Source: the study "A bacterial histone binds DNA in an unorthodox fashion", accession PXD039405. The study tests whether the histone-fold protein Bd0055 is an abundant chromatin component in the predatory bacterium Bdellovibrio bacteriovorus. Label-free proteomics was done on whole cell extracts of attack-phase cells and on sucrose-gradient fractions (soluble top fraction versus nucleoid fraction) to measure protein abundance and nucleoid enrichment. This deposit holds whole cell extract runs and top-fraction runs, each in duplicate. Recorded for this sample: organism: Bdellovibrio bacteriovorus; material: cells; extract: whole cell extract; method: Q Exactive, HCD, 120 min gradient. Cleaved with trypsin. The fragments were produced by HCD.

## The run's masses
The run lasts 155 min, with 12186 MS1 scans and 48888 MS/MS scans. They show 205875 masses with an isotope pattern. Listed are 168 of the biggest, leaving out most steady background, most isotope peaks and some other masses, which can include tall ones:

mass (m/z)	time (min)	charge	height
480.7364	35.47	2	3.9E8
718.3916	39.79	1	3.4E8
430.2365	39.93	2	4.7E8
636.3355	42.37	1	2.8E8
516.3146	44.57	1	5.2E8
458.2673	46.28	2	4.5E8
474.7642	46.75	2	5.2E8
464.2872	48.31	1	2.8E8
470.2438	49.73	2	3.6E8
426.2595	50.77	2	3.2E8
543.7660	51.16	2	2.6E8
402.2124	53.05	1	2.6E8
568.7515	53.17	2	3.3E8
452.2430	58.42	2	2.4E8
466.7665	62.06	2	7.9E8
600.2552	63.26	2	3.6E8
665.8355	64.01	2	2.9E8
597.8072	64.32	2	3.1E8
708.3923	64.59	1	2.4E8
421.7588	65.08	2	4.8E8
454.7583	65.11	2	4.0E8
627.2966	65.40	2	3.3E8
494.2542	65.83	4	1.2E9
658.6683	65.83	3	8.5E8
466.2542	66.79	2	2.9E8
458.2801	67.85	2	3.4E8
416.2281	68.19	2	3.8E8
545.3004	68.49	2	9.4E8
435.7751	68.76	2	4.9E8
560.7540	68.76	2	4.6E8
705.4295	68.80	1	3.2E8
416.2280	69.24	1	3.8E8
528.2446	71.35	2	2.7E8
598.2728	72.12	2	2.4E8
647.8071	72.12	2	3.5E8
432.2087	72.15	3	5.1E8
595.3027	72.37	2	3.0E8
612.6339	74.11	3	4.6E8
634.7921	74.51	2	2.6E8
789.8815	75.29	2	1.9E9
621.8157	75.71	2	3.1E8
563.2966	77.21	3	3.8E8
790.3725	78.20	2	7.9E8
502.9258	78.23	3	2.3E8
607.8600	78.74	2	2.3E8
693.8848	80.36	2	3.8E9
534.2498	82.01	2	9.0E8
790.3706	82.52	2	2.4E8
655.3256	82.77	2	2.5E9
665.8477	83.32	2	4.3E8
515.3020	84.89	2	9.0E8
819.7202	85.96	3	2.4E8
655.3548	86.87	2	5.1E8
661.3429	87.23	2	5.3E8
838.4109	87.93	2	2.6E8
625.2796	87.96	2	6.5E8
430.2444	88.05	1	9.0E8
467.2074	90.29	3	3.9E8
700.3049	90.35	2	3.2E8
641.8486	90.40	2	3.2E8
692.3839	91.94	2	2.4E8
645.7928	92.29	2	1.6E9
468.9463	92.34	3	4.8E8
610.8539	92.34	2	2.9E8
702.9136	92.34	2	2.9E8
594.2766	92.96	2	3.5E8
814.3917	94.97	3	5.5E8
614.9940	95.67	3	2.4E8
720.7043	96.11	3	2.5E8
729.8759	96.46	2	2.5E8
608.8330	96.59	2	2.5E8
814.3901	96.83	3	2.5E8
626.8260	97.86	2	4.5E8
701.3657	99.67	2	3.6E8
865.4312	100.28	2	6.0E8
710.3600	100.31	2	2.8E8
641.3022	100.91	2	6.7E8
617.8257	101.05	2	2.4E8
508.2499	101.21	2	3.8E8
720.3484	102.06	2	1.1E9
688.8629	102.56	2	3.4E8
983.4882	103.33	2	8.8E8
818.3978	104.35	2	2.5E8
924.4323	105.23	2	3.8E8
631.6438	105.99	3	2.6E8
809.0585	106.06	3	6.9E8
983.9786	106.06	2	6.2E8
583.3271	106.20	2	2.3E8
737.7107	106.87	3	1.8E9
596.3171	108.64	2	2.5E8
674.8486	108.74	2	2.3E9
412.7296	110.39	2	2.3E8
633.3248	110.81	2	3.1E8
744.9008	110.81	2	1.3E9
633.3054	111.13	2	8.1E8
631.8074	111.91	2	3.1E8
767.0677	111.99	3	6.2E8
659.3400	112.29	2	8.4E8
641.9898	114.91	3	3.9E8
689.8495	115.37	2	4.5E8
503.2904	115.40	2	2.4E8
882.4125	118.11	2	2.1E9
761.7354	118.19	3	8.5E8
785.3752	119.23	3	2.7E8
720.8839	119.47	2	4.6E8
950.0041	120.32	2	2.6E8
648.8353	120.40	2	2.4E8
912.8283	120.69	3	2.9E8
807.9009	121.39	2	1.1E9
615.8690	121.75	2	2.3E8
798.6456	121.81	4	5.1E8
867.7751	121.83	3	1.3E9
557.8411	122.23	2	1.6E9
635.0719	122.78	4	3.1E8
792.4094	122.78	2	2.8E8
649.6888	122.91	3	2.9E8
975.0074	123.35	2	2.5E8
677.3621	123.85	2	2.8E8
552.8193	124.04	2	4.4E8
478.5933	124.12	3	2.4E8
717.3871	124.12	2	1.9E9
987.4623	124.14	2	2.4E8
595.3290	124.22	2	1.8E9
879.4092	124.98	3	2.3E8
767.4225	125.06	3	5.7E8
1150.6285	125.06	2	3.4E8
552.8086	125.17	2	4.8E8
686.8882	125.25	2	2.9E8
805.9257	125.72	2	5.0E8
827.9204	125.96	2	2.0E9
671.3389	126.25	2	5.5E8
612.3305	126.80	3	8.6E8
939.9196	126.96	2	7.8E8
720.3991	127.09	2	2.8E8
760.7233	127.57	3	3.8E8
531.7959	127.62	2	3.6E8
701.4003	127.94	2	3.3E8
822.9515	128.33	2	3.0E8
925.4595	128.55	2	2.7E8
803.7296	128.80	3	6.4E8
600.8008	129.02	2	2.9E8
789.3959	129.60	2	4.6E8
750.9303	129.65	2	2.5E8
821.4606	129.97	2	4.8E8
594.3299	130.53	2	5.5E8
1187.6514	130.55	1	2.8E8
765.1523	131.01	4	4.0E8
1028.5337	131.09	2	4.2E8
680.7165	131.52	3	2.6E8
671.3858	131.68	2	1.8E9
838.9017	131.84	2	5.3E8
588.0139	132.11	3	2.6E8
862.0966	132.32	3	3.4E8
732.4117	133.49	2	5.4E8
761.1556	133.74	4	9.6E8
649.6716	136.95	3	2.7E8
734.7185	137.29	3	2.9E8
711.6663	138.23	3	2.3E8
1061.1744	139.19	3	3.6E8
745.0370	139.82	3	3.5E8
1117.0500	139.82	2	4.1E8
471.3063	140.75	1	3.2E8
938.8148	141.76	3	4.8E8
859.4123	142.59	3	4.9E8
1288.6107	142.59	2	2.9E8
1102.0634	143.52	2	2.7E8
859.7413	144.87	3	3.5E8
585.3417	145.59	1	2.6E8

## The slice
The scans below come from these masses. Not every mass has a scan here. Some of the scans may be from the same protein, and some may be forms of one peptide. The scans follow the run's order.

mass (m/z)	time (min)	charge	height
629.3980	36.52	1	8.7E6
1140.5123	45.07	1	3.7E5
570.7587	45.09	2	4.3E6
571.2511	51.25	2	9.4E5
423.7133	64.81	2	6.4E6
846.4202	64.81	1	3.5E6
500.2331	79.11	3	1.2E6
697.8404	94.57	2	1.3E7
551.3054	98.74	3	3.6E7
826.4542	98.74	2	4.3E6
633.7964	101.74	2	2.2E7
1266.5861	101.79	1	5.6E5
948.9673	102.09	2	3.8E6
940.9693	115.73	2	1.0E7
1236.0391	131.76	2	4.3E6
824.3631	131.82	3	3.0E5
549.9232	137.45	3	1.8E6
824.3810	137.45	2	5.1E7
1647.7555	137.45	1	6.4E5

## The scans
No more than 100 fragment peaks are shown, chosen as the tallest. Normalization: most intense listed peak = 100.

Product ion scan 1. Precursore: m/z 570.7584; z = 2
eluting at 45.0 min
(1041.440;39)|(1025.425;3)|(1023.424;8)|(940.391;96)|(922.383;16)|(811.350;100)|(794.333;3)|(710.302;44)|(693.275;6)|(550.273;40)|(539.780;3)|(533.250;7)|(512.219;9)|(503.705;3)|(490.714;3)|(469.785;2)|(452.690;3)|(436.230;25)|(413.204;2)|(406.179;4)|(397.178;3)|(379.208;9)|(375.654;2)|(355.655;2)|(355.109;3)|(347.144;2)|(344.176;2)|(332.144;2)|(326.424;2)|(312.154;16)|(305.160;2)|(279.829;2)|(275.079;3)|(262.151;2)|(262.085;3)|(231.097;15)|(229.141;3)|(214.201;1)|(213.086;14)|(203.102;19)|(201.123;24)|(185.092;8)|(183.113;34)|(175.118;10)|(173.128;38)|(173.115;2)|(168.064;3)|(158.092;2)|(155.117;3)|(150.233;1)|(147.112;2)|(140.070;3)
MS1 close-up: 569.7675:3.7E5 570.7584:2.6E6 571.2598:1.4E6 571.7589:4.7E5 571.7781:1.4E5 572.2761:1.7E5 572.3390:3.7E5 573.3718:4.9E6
Matched peaks: y7 (811.350) | y8 (940.391) | y6 (710.302) | y5 (550.273) | y9 (1041.440) | a2 (173.128) | b2-H2O (183.113) | y4 (436.230) | b2 (201.123) | internal TE-CO (203.102) | y8-H2O (922.383) | b3-H2O (312.154) | internal TE (231.097) | internal TE-H2O (213.086) | y1 (175.118) | y9-H2O++ (512.219) | y3 (379.208) | y9-H2O (1023.424) | y5-NH3 (533.250) | y6-NH3 (693.275) | y7++ (406.179) | internal TC[Carbamidomethyl] (262.085) | internal C[Carbamidomethyl]N (275.079) | y6-NH3++ (347.144) | y1-NH3 (158.092) | b4-H2O (413.204) | y6++ (355.655) | internal TET (332.144) | y2-NH3 (305.160)
First choice: VTETC[Carbamidomethyl]NGGFR
Confidence: 0.99
Next best: none

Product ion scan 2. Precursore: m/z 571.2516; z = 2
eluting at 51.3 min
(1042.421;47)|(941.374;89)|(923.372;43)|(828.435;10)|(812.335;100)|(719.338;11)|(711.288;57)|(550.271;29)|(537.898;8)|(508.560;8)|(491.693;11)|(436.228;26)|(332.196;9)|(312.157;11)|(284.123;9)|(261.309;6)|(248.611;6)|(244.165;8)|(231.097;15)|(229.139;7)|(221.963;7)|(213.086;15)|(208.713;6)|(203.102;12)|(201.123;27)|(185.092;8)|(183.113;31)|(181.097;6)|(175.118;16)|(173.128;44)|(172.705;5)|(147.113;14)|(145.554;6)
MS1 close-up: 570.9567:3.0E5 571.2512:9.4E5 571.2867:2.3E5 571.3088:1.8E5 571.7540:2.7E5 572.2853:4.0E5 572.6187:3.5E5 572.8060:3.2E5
Relative to scan 1, this peptide measures about 0.99 Da heavier. Recurring here: that scan's b2, y1 and y4. Shifted by that mass: scan 1's y6 to 711.288, y7 to 812.335, y8 to 941.374, y9 to 1042.421.
Matched peaks: y7 (812.335) | y8 (941.374) | y6 (711.288) | y9 (1042.421) | a2 (173.128) | y8-H2O (923.372) | b2-H2O (183.113) | b2 (201.123) | y4 (436.228) | y1 (175.118) | internal TE (231.097) | internal TE-H2O (213.086) | internal TE-CO (203.102) | b3-H2O (312.157)
First choice: VTETC[Carbamidomethyl]N[Deamidated]GGFR
Confidence: 0.98
Next best: none

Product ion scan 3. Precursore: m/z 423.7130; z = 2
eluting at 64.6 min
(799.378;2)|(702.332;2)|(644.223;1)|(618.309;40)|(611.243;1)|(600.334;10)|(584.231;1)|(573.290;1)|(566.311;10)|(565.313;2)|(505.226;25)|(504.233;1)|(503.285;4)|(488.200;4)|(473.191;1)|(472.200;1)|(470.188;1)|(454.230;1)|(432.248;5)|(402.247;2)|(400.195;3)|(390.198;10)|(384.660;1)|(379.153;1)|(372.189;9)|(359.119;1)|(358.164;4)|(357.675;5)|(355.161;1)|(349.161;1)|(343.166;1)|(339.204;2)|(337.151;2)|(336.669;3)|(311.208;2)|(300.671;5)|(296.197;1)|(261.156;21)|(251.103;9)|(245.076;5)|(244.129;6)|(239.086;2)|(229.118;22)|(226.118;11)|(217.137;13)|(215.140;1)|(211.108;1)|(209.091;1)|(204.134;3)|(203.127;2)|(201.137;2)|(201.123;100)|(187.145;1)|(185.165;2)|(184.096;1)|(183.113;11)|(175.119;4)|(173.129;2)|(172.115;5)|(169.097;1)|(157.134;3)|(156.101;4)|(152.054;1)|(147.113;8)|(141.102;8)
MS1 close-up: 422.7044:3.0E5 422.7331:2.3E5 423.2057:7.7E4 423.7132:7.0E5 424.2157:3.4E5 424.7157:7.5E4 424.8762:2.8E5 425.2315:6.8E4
Matched peaks: a2 (201.123) | y5 (618.309) | y4 (505.226) | b2 (229.118) | y2 (261.156) | y3 (390.198) | y3-H2O (372.189) | y1 (147.113) | y2-NH3 (244.129) | internal DE (245.076) | y4-NH3 (488.200) | internal DEN (359.119) | internal LDEN (472.200) | b2-H2O (211.108)
First choice: DLLDENK
Confidence: 0.98
Next best: none

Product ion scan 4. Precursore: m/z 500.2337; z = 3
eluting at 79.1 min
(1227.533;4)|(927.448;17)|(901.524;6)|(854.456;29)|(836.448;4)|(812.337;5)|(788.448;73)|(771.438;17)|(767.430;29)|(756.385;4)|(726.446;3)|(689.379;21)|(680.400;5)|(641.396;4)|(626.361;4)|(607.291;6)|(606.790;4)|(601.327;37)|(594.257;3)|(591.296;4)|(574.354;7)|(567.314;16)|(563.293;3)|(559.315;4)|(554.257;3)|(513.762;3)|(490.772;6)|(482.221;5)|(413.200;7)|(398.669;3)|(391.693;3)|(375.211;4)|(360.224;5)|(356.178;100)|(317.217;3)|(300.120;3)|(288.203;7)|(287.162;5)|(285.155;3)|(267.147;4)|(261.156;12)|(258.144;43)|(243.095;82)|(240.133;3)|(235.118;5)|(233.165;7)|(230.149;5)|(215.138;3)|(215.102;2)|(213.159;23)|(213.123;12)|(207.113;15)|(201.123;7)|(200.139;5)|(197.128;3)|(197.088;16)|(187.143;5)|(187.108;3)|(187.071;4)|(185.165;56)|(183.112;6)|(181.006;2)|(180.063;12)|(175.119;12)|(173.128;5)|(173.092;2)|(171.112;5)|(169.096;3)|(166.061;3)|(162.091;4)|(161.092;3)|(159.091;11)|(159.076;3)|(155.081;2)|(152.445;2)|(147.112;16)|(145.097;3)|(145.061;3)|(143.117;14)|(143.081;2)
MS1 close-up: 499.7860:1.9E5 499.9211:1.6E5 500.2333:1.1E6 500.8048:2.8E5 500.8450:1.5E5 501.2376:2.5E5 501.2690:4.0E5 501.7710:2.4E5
Matched peaks: none made
First choice: unassigned

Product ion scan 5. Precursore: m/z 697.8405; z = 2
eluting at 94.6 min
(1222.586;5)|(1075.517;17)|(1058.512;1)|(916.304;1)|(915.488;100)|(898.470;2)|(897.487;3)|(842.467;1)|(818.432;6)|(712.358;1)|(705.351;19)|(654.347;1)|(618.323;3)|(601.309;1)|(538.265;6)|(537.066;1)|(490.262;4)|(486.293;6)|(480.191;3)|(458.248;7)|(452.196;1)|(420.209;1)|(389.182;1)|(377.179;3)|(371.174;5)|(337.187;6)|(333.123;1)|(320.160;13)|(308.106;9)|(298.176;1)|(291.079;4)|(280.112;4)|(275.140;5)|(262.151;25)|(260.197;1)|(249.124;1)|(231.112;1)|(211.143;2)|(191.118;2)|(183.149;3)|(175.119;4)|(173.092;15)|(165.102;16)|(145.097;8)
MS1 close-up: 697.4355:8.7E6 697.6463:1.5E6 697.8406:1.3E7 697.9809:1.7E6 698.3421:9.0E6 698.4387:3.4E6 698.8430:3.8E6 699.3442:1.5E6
Matched peaks: y8 (915.488) | y2 (262.151) | y6 (705.351) | y9 (1075.517) | b2 (173.092) | b3 (320.160) | internal FC[Carbamidomethyl] (308.106) | a2 (145.097) | y8++ (458.248) | y9++ (538.265) | y7 (818.432) | y10 (1222.586) | internal C[Carbamidomethyl]PI (371.174) | y1 (175.119) | y4 (490.262) | internal FC[Carbamidomethyl]-CO (280.112) | y5 (618.323) | internal PI-CO (183.149) | b4 (480.191) | y3 (377.179) | y8-NH3 (898.470) | internal PI (211.143) | internal PISQID (654.347) | a4 (452.196) | internal PIS (298.176)
First choice: TAFC[Carbamidomethyl]PISQIDSR
Confidence: 0.99
Next best: none

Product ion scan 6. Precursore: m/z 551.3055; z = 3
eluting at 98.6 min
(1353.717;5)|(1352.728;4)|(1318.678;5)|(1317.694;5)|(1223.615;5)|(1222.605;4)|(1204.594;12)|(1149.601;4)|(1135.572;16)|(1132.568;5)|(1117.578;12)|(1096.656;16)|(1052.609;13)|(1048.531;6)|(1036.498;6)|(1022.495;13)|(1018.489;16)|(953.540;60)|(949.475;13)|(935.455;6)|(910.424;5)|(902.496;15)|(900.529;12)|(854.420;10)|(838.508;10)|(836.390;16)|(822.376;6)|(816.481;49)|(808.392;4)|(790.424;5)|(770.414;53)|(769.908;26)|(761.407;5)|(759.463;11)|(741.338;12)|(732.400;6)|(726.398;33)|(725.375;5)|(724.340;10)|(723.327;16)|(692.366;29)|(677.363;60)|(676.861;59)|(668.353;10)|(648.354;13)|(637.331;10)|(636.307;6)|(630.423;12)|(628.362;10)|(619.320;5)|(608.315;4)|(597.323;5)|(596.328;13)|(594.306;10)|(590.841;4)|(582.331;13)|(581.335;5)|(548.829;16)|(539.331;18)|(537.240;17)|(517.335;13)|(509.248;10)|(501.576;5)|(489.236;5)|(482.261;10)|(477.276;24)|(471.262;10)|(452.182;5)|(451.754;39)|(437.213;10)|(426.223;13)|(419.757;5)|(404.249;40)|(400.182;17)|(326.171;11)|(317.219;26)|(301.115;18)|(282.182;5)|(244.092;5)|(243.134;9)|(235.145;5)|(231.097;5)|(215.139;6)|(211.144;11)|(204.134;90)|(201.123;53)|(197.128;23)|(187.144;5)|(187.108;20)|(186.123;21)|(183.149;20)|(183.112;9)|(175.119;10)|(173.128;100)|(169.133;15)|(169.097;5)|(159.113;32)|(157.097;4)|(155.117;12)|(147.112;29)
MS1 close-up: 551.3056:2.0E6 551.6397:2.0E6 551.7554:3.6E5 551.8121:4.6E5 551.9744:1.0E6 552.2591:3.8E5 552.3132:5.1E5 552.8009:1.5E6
Matched peaks: a2 (173.128) | y2 (204.134) | y13++ isotope (677.363) | y9 (953.540) | y13++ (676.861) | b2 (201.123) | y8 (816.481) | y4 (404.249) | y14++ (726.398) | y3++ (159.113) | y1 (147.112) | y15++ (769.908) | y3 (317.219) | y9++ (477.276) | y2-H2O (186.123) | y2-NH3 (187.108) | internal GDQ (301.115) | internal VGDQ (400.182) | b11 (1135.572) | b10 (1022.495) | y5 (517.335) | y12++ (648.354) | y10 (1052.609) | y11-NH3++ (582.331) | y6 (630.423) | b11-H2O (1117.578) | y7 (759.463) | b13++ (668.353) | internal HGEI (437.213) | internal EI (243.134) | b2-H2O (183.112) | internal EI-CO (215.139) | y15-NH3++ (761.407) | b3-H2O (282.182) | b13-H2O (1317.694) | b13-NH3 (1318.678) | internal DQ (244.092) | y13 (1352.728) | internal VG (157.097) | y11++ (590.841)
First choice: LSVGDQVHGEILSIGK
Confidence: 0.99
Next best: none

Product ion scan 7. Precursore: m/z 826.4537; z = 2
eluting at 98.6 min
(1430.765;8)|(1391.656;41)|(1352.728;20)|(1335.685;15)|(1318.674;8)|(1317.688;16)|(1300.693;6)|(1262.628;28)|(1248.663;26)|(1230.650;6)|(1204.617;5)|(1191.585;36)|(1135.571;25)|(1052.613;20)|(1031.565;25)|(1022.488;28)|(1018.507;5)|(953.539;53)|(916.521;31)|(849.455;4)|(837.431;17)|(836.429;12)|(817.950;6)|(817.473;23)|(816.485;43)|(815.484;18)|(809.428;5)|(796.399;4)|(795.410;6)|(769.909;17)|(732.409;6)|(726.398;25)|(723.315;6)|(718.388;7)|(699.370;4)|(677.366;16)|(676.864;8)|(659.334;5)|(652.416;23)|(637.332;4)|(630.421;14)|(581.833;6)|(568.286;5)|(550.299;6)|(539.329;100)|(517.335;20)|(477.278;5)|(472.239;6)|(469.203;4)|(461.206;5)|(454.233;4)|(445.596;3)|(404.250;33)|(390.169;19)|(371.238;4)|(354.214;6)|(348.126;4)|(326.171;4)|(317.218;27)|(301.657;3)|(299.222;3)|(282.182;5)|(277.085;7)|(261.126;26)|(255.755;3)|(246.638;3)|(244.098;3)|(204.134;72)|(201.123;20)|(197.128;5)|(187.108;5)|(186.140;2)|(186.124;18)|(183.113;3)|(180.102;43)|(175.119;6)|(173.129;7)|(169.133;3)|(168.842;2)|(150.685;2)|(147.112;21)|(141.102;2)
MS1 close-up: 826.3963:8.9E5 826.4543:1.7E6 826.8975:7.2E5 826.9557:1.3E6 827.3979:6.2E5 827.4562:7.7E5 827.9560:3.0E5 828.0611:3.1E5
The same neutral mass as scan 6, at another charge and at about the same time. The peaks in common include scan 6's y8, y9, y9++, y10, y13, y13++, y14++ and y15++.
Matched peaks: y2 (204.134) | y9 (953.539) | y8 (816.485) | y4 (404.250) | b10 (1022.488) | y3 (317.218) | b12 (1248.663) | b11 (1135.571) | y14++ (726.398) | y1 (147.112) | b2 (201.123) | y13 (1352.728) | y5 (517.335) | y10 (1052.613) | y2-H2O (186.124) | y15++ (769.909) | b13-H2O (1317.688) | b13 (1335.685) | y6 (630.421) | b8 (836.429) | b14-H2O (1430.765) | y13++ (676.864) | b13-NH3 (1318.674) | a2 (173.129) | b12-H2O (1230.650) | b5 (472.239) | precursor-NH3++ (817.950) | y11-H2O++ (581.833) | b13-H2O++ (659.334) | y9++ (477.278) | y2-NH3 (187.108) | b11++ (568.286) | b3-H2O (282.182) | b7 (699.370) | b5-H2O (454.233) | b2-H2O (183.113)
First choice: LSVGDQVHGEILSIGK
Confidence: 0.99
Next best: none
Probably mixed in: LM[Oxidation]EAC[Carbamidomethyl]DTYIPAPVR (2+), giving y1 (175.119) | b2 (261.126) | y3 (371.238) | b3 (390.169) | b4 (461.206) | y5 (539.329) | y6 (652.416) | y8 (916.521) | y10 (1191.585) | y12 (1391.656)

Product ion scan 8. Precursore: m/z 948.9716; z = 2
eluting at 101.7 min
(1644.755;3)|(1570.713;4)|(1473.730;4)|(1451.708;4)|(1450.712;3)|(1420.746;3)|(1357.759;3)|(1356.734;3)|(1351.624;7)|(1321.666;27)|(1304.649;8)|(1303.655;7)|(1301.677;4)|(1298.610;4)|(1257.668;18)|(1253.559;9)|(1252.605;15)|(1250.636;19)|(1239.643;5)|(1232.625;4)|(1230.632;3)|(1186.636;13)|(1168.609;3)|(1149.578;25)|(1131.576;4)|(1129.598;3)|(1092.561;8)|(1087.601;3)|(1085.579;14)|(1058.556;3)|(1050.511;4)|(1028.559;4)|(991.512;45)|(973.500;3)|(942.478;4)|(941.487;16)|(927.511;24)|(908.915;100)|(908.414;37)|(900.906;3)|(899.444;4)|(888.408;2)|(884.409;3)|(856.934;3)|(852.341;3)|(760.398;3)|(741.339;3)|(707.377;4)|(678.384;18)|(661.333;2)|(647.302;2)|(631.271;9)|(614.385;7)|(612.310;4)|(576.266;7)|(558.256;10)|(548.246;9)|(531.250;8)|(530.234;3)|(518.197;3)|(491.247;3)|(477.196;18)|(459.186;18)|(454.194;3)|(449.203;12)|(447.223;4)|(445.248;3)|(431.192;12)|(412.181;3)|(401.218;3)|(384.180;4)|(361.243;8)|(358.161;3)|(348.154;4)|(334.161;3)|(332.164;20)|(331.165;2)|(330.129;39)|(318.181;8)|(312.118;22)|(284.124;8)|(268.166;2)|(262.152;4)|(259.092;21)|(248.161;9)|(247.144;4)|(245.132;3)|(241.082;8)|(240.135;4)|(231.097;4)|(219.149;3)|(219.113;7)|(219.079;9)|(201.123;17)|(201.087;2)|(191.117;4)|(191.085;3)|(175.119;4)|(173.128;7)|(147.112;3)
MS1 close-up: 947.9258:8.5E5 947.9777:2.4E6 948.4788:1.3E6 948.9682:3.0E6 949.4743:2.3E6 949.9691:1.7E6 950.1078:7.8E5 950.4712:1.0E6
Matched peaks: y9 (991.512) | b3 (330.129) | y13 (1321.666) | y11 (1149.578) | y9-CH4SO (927.511) | b3-H2O (312.118) | b2 (259.092) | y12 (1250.636) | b4-H2O (459.186) | y13-CH4SO (1257.668) | b4 (477.196) | y6 (678.384) | y11-CH4SO (1085.579) | y12-CH4SO (1186.636) | a4 (449.203) | b5-H2O (558.256) | y2 (248.161) | internal PTDGM[Oxidation]I (631.271) | y10 (1092.561) | b2-H2O (241.082) | y3 (361.243) | y13-NH3 (1304.649) | internal AFV (318.181) | b5 (576.266) | y6-CH4SO (614.385) | y13-H2O (1303.655) | y10-CH4SO (1028.559) | y12-H2O (1232.625) | internal EAF (348.154) | a2 (231.097) | y11-H2O (1131.576) | internal EAFV (447.223) | y1 (147.112) | y14-CH4SO (1356.734) | y9-H2O (973.500) | y14 (1420.746) | b9-H2O (888.408) | b6 (647.302) | y13++ (661.333)
First choice: EEAFVATGTPTDGM[Oxidation]ILTK
Confidence: 0.99
Next best: none

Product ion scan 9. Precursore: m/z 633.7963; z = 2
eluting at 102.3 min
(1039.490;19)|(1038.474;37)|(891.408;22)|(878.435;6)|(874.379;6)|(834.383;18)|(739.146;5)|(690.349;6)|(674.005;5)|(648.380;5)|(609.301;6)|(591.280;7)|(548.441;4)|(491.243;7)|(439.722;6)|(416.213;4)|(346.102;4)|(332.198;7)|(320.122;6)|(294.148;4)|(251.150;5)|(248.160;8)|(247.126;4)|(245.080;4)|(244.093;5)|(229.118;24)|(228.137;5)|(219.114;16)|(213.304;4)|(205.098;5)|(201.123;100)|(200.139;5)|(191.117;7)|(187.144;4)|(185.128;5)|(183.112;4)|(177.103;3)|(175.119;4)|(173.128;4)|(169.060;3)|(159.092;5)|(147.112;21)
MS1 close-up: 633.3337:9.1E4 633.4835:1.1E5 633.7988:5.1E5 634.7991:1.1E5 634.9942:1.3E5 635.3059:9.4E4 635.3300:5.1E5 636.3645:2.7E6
Matched peaks: a2 (201.123) | y9 (1038.474) | b2 (229.118) | y8 (891.408) | y1 (147.112) | y7 (834.383) | y2 (248.160) | y4 (491.243) | y8-NH3 (874.379) | internal FGD (320.122) | internal FG (205.098) | internal NE (244.093) | internal FG-CO (177.103)
First choice: DIFGDDINETK
Confidence: 0.99
Next best: none

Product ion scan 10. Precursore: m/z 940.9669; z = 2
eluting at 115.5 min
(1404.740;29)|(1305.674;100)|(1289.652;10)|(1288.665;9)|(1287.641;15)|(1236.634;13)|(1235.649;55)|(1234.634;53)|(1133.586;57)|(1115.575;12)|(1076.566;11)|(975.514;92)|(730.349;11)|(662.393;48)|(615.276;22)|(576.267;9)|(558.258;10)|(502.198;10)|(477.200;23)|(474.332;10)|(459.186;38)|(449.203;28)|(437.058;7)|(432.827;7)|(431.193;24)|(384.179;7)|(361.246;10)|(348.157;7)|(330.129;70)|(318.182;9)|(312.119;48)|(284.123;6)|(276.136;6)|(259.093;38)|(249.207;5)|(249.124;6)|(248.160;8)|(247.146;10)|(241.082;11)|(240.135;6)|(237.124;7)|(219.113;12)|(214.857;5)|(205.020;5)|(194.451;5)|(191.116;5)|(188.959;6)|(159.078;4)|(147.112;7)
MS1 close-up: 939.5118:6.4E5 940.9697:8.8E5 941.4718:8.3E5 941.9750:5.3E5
Against scan 8, the neutral mass is about 16.01 Da lighter. Shared peaks include scan 8's b2, b3, b4, b5, y1, y2 and y3. Moved by the same mass: scan 8's y9 to 975.514, y10 to 1076.566, y11 to 1133.586, y12 to 1234.634, y13 to 1305.674.
Matched peaks: y13 (1305.674) | y9 (975.514) | b3 (330.129) | y11 (1133.586) | y12 (1234.634) | b3-H2O (312.119) | y6 (662.393) | b4-H2O (459.186) | b2 (259.093) | y14 (1404.740) | a4 (449.203) | b4 (477.200) | internal AF (219.113) | y11-H2O (1115.575) | b2-H2O (241.082) | b7-H2O (730.349) | y10 (1076.566) | y4 (474.332) | internal FV (247.146) | internal PTDGM (502.198) | y3 (361.246) | b5-H2O (558.258) | b5 (576.267) | internal AFV (318.182) | y2 (248.160) | internal EAF (348.157) | y1 (147.112) | internal AF-CO (191.116) | internal TG (159.078)
First choice: EEAFVATGTPTDGMILTK
Confidence: 0.99
Next best: none

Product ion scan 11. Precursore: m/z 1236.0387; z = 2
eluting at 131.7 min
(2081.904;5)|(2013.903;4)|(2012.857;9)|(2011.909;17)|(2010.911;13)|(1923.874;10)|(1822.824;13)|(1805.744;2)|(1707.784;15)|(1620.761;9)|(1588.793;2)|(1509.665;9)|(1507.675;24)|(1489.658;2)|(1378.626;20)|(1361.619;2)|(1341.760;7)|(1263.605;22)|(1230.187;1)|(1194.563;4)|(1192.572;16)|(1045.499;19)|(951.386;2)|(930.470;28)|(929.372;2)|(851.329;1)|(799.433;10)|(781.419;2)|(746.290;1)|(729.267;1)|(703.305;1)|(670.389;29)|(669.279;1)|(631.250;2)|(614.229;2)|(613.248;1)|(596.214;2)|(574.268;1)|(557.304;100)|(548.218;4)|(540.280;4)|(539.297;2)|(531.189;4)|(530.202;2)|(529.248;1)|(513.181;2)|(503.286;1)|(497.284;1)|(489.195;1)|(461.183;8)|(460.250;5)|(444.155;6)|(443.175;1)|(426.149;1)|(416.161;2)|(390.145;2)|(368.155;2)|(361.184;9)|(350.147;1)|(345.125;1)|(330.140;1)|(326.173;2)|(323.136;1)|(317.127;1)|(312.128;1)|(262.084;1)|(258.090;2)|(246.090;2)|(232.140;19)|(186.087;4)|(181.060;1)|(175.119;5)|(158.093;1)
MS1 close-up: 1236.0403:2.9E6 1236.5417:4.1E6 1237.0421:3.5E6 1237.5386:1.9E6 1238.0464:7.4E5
Matched peaks: y5 (557.304) | y6 (670.389) | y8 (930.470) | y13 (1507.675) | y11 (1263.605) | y12 (1378.626) | y2 (232.140) | y9 (1045.499) | y18 isotope (2011.909) | y10 (1192.572) | y15 (1707.784) | y16 (1822.824) | y18 (2010.911) | y7 (799.433) | y17 (1923.874) | y14 (1620.761) | y3 (361.184) | b5 (461.183) | b5-NH3 (444.155) | y1 (175.119) | y19 (2081.904) | y4 (460.250) | internal NA (186.087) | b6-NH3 (531.189) | b6 (548.218) | y5-NH3 (540.280) | y13-H2O (1489.658) | b7-H2O (631.250) | internal MN (246.090) | y12-NH3 (1361.619) | b3-H2O (258.090) | b4 (390.145) | y7-H2O (781.419) | b6-H2O (530.202) | internal PVE (326.173) | y5-H2O (539.297) | b9 (851.329) | y1-NH3 (158.093) | b5-H2O (443.175) | b8-H2O (746.290) | internal MNA (317.127)
First choice: GSMNASTDSLEDAFDMELPVEGR
Confidence: 0.99
Next best: none

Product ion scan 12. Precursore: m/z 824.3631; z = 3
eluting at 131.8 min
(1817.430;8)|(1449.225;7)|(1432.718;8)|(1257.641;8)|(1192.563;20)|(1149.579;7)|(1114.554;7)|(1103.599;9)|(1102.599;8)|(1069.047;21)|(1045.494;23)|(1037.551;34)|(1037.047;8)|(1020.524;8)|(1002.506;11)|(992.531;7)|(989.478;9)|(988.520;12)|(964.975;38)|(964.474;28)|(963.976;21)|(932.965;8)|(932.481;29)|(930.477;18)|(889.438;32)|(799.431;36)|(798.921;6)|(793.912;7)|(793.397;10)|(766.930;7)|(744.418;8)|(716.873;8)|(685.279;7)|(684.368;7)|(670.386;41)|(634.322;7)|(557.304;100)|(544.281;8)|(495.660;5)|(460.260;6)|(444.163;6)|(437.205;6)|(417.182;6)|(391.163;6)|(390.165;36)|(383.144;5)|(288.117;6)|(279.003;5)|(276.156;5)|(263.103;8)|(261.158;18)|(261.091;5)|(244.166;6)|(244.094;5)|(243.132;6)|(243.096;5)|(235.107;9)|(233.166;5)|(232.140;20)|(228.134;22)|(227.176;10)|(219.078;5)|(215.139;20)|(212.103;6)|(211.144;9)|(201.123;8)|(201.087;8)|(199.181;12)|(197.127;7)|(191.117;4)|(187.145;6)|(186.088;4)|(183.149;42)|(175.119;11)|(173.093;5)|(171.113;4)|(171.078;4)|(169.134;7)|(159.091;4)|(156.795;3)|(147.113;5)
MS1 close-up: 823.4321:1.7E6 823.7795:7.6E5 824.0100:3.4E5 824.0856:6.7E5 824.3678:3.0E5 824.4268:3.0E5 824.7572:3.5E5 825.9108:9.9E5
The same neutral mass as scan 11, at another charge and at about the same time. Shared peaks include that scan's y1, y2, y5, y6, y7, y8, y9 and y10.
Matched peaks: y5 (557.304) | y6 (670.386) | y7 (799.431) | y9 (1045.494) | y10 (1192.563) | y2 (232.140) | y8 (930.477) | y1 (175.119)
First choice: GSMNASTDSLEDAFDMELPVEGR
Confidence: 0.90
Next best: none

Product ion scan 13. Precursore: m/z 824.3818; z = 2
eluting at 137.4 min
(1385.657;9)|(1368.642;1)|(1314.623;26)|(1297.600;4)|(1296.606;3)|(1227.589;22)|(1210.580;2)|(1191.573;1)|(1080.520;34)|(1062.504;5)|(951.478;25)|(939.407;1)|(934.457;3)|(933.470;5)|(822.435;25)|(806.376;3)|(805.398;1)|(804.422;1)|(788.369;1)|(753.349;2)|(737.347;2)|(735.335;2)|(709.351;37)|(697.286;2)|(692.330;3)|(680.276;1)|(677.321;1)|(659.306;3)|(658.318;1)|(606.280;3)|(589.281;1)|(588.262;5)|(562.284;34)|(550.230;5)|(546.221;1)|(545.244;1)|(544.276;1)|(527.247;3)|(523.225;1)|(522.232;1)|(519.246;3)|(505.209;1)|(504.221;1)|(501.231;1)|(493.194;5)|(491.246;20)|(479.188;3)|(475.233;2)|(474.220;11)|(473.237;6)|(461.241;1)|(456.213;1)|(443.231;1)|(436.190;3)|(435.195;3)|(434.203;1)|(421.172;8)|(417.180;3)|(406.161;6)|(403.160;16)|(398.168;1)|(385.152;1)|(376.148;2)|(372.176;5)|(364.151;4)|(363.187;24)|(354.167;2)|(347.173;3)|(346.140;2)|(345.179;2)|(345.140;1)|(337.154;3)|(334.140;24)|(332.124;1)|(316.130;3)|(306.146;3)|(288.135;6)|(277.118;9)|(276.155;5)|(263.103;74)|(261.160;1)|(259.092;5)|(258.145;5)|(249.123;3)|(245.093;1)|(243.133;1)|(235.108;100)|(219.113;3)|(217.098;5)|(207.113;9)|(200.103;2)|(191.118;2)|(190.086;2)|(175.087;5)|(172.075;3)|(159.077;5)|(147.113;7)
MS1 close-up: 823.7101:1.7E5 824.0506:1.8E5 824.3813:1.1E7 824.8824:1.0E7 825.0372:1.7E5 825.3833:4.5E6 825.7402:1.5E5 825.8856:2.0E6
Matched peaks: a2 (235.108) | b2 (263.103) | y6 (709.351) | y5 (562.284) | y9 (1080.520) | y11 (1314.623) | y8 (951.478) | y7 (822.435) | b3 (334.140) | y3 (363.187) | y10 (1227.589) | y4 (491.246) | b4-H2O (403.160) | y4-NH3 (474.220) | y12 (1385.657) | internal FE (277.118) | b4 (421.172) | y1 (147.113) | internal FEE (406.161) | y4-H2O (473.237) | b5-H2O (550.230) | y8-H2O (933.470) | y9-H2O (1062.504) | internal AS (159.077) | internal EE (259.092) | internal SFEE (493.194) | y2-H2O (258.145) | internal EEL (372.176) | y2 (276.155) | internal SFE (364.151) | y11-NH3 (1297.600) | internal FA (219.113) | b3-H2O (316.130) | y8-NH3 (934.457) | internal FEEL (519.246) | y11-H2O (1296.606) | a3 (306.146) | internal FE-CO (249.123) | y6-NH3 (692.330) | internal FAQ (347.173) | internal EEL-H2O (354.167) | internal FA-CO (191.118) | b6 (697.286) | internal SFE-H2O (346.140) | internal AQ (200.103) | y3-H2O (345.179) | internal ELFA (461.241) | b8 (939.407) | internal FAQS (434.203) | internal EL (243.133) | internal LF (261.160) | b2-H2O (245.093) | y7-H2O (804.422) | internal QSE (345.140) | y5-H2O (544.276) | y12-NH3 (1368.642)
First choice: DFASFEELFAQSEK
Confidence: 0.99
Next best: none

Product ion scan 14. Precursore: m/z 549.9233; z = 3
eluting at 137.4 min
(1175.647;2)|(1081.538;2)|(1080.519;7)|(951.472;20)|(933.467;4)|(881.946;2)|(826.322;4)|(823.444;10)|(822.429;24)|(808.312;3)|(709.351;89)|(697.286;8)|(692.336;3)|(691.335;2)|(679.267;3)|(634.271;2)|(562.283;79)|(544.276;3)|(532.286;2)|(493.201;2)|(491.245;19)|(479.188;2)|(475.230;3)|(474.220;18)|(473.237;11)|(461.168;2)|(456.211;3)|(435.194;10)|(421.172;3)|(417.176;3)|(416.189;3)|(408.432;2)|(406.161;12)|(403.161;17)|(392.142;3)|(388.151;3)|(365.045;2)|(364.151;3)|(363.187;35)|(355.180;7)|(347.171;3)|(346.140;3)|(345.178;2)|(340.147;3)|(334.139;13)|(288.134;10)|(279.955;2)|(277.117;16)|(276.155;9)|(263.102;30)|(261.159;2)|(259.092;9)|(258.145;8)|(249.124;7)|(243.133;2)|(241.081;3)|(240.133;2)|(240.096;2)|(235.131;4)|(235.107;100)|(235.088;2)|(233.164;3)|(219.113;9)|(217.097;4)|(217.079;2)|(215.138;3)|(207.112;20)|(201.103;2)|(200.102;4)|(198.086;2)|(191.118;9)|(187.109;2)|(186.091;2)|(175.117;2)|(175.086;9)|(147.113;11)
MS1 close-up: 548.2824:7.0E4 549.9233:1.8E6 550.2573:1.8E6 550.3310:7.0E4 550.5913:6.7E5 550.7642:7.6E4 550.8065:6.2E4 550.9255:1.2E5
The same neutral mass as scan 13, in a different charge state and at about the same time. The peaks in common include scan 13's y2, y3, y4, y5, y6, y7, y8 and y9.
Matched peaks: a2 (235.107) | y6 (709.351) | y5 (562.283) | y3 (363.187) | b2 (263.102) | y7 (822.429) | y8 (951.472) | y4 (491.245) | y4-NH3 (474.220) | b4-H2O (403.161) | internal FE (277.117) | b3 (334.139) | internal FEE (406.161) | y4-H2O (473.237) | y1 (147.113) | internal FA (219.113) | internal EE (259.092) | y2 (276.155) | internal FA-CO (191.118) | b6 (697.286) | y2-H2O (258.145) | y6++ (355.180) | y9 (1080.519) | internal FE-CO (249.124) | internal AQ (200.102) | y8-H2O (933.467) | b7 (826.322) | b7-H2O (808.312) | b6-H2O (679.267) | internal EE-H2O (241.081) | internal SFE (364.151) | b4 (421.172) | y5-H2O (544.276) | internal SFE-H2O (346.140) | internal FAQ (347.171) | internal LF-CO (233.164) | internal FEE-H2O (388.151) | internal EL-CO (215.138) | y3-H2O (345.178) | internal LF (261.159) | y6-H2O (691.335) | internal EL (243.133)
First choice: DFASFEELFAQSEK
Confidence: 0.99
Next best: none

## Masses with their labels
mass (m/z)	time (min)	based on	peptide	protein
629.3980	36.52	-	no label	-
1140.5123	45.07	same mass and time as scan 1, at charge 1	VTETC[Carbamidomethyl]NGGFR	rpsA
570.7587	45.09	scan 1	VTETC[Carbamidomethyl]NGGFR	rpsA
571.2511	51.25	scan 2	VTETC[Carbamidomethyl]N[Deamidated]GGFR	rpsA
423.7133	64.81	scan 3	DLLDENK	rpsA
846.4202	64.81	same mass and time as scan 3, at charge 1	DLLDENK	rpsA
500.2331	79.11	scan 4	no label	-
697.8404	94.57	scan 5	TAFC[Carbamidomethyl]PISQIDSR	rpsA
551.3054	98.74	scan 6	LSVGDQVHGEILSIGK	rpsA
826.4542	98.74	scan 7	LSVGDQVHGEILSIGK	rpsA
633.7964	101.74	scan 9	DIFGDDINETK	rpsA
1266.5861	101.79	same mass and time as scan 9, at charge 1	DIFGDDINETK	rpsA
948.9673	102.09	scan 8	EEAFVATGTPTDGM[Oxidation]ILTK	rpsA
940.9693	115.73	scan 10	EEAFVATGTPTDGMILTK	rpsA
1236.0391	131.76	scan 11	GSMNASTDSLEDAFDMELPVEGR	rpsA
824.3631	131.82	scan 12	GSMNASTDSLEDAFDMELPVEGR	rpsA
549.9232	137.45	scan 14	DFASFEELFAQSEK	rpsA
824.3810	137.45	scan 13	DFASFEELFAQSEK	rpsA
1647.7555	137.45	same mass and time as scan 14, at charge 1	DFASFEELFAQSEK	rpsA

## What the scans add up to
- Scans 1, 2, 3, 5, 6, 7, 8, 9, 10, 11, 12, 13 and 14: 8 peptides of 30S ribosomal protein S1 (rpsA, Q6MNP5). These scans cover residues 5-29, 35-75, 103-135 and 142-153 of its 398 residues.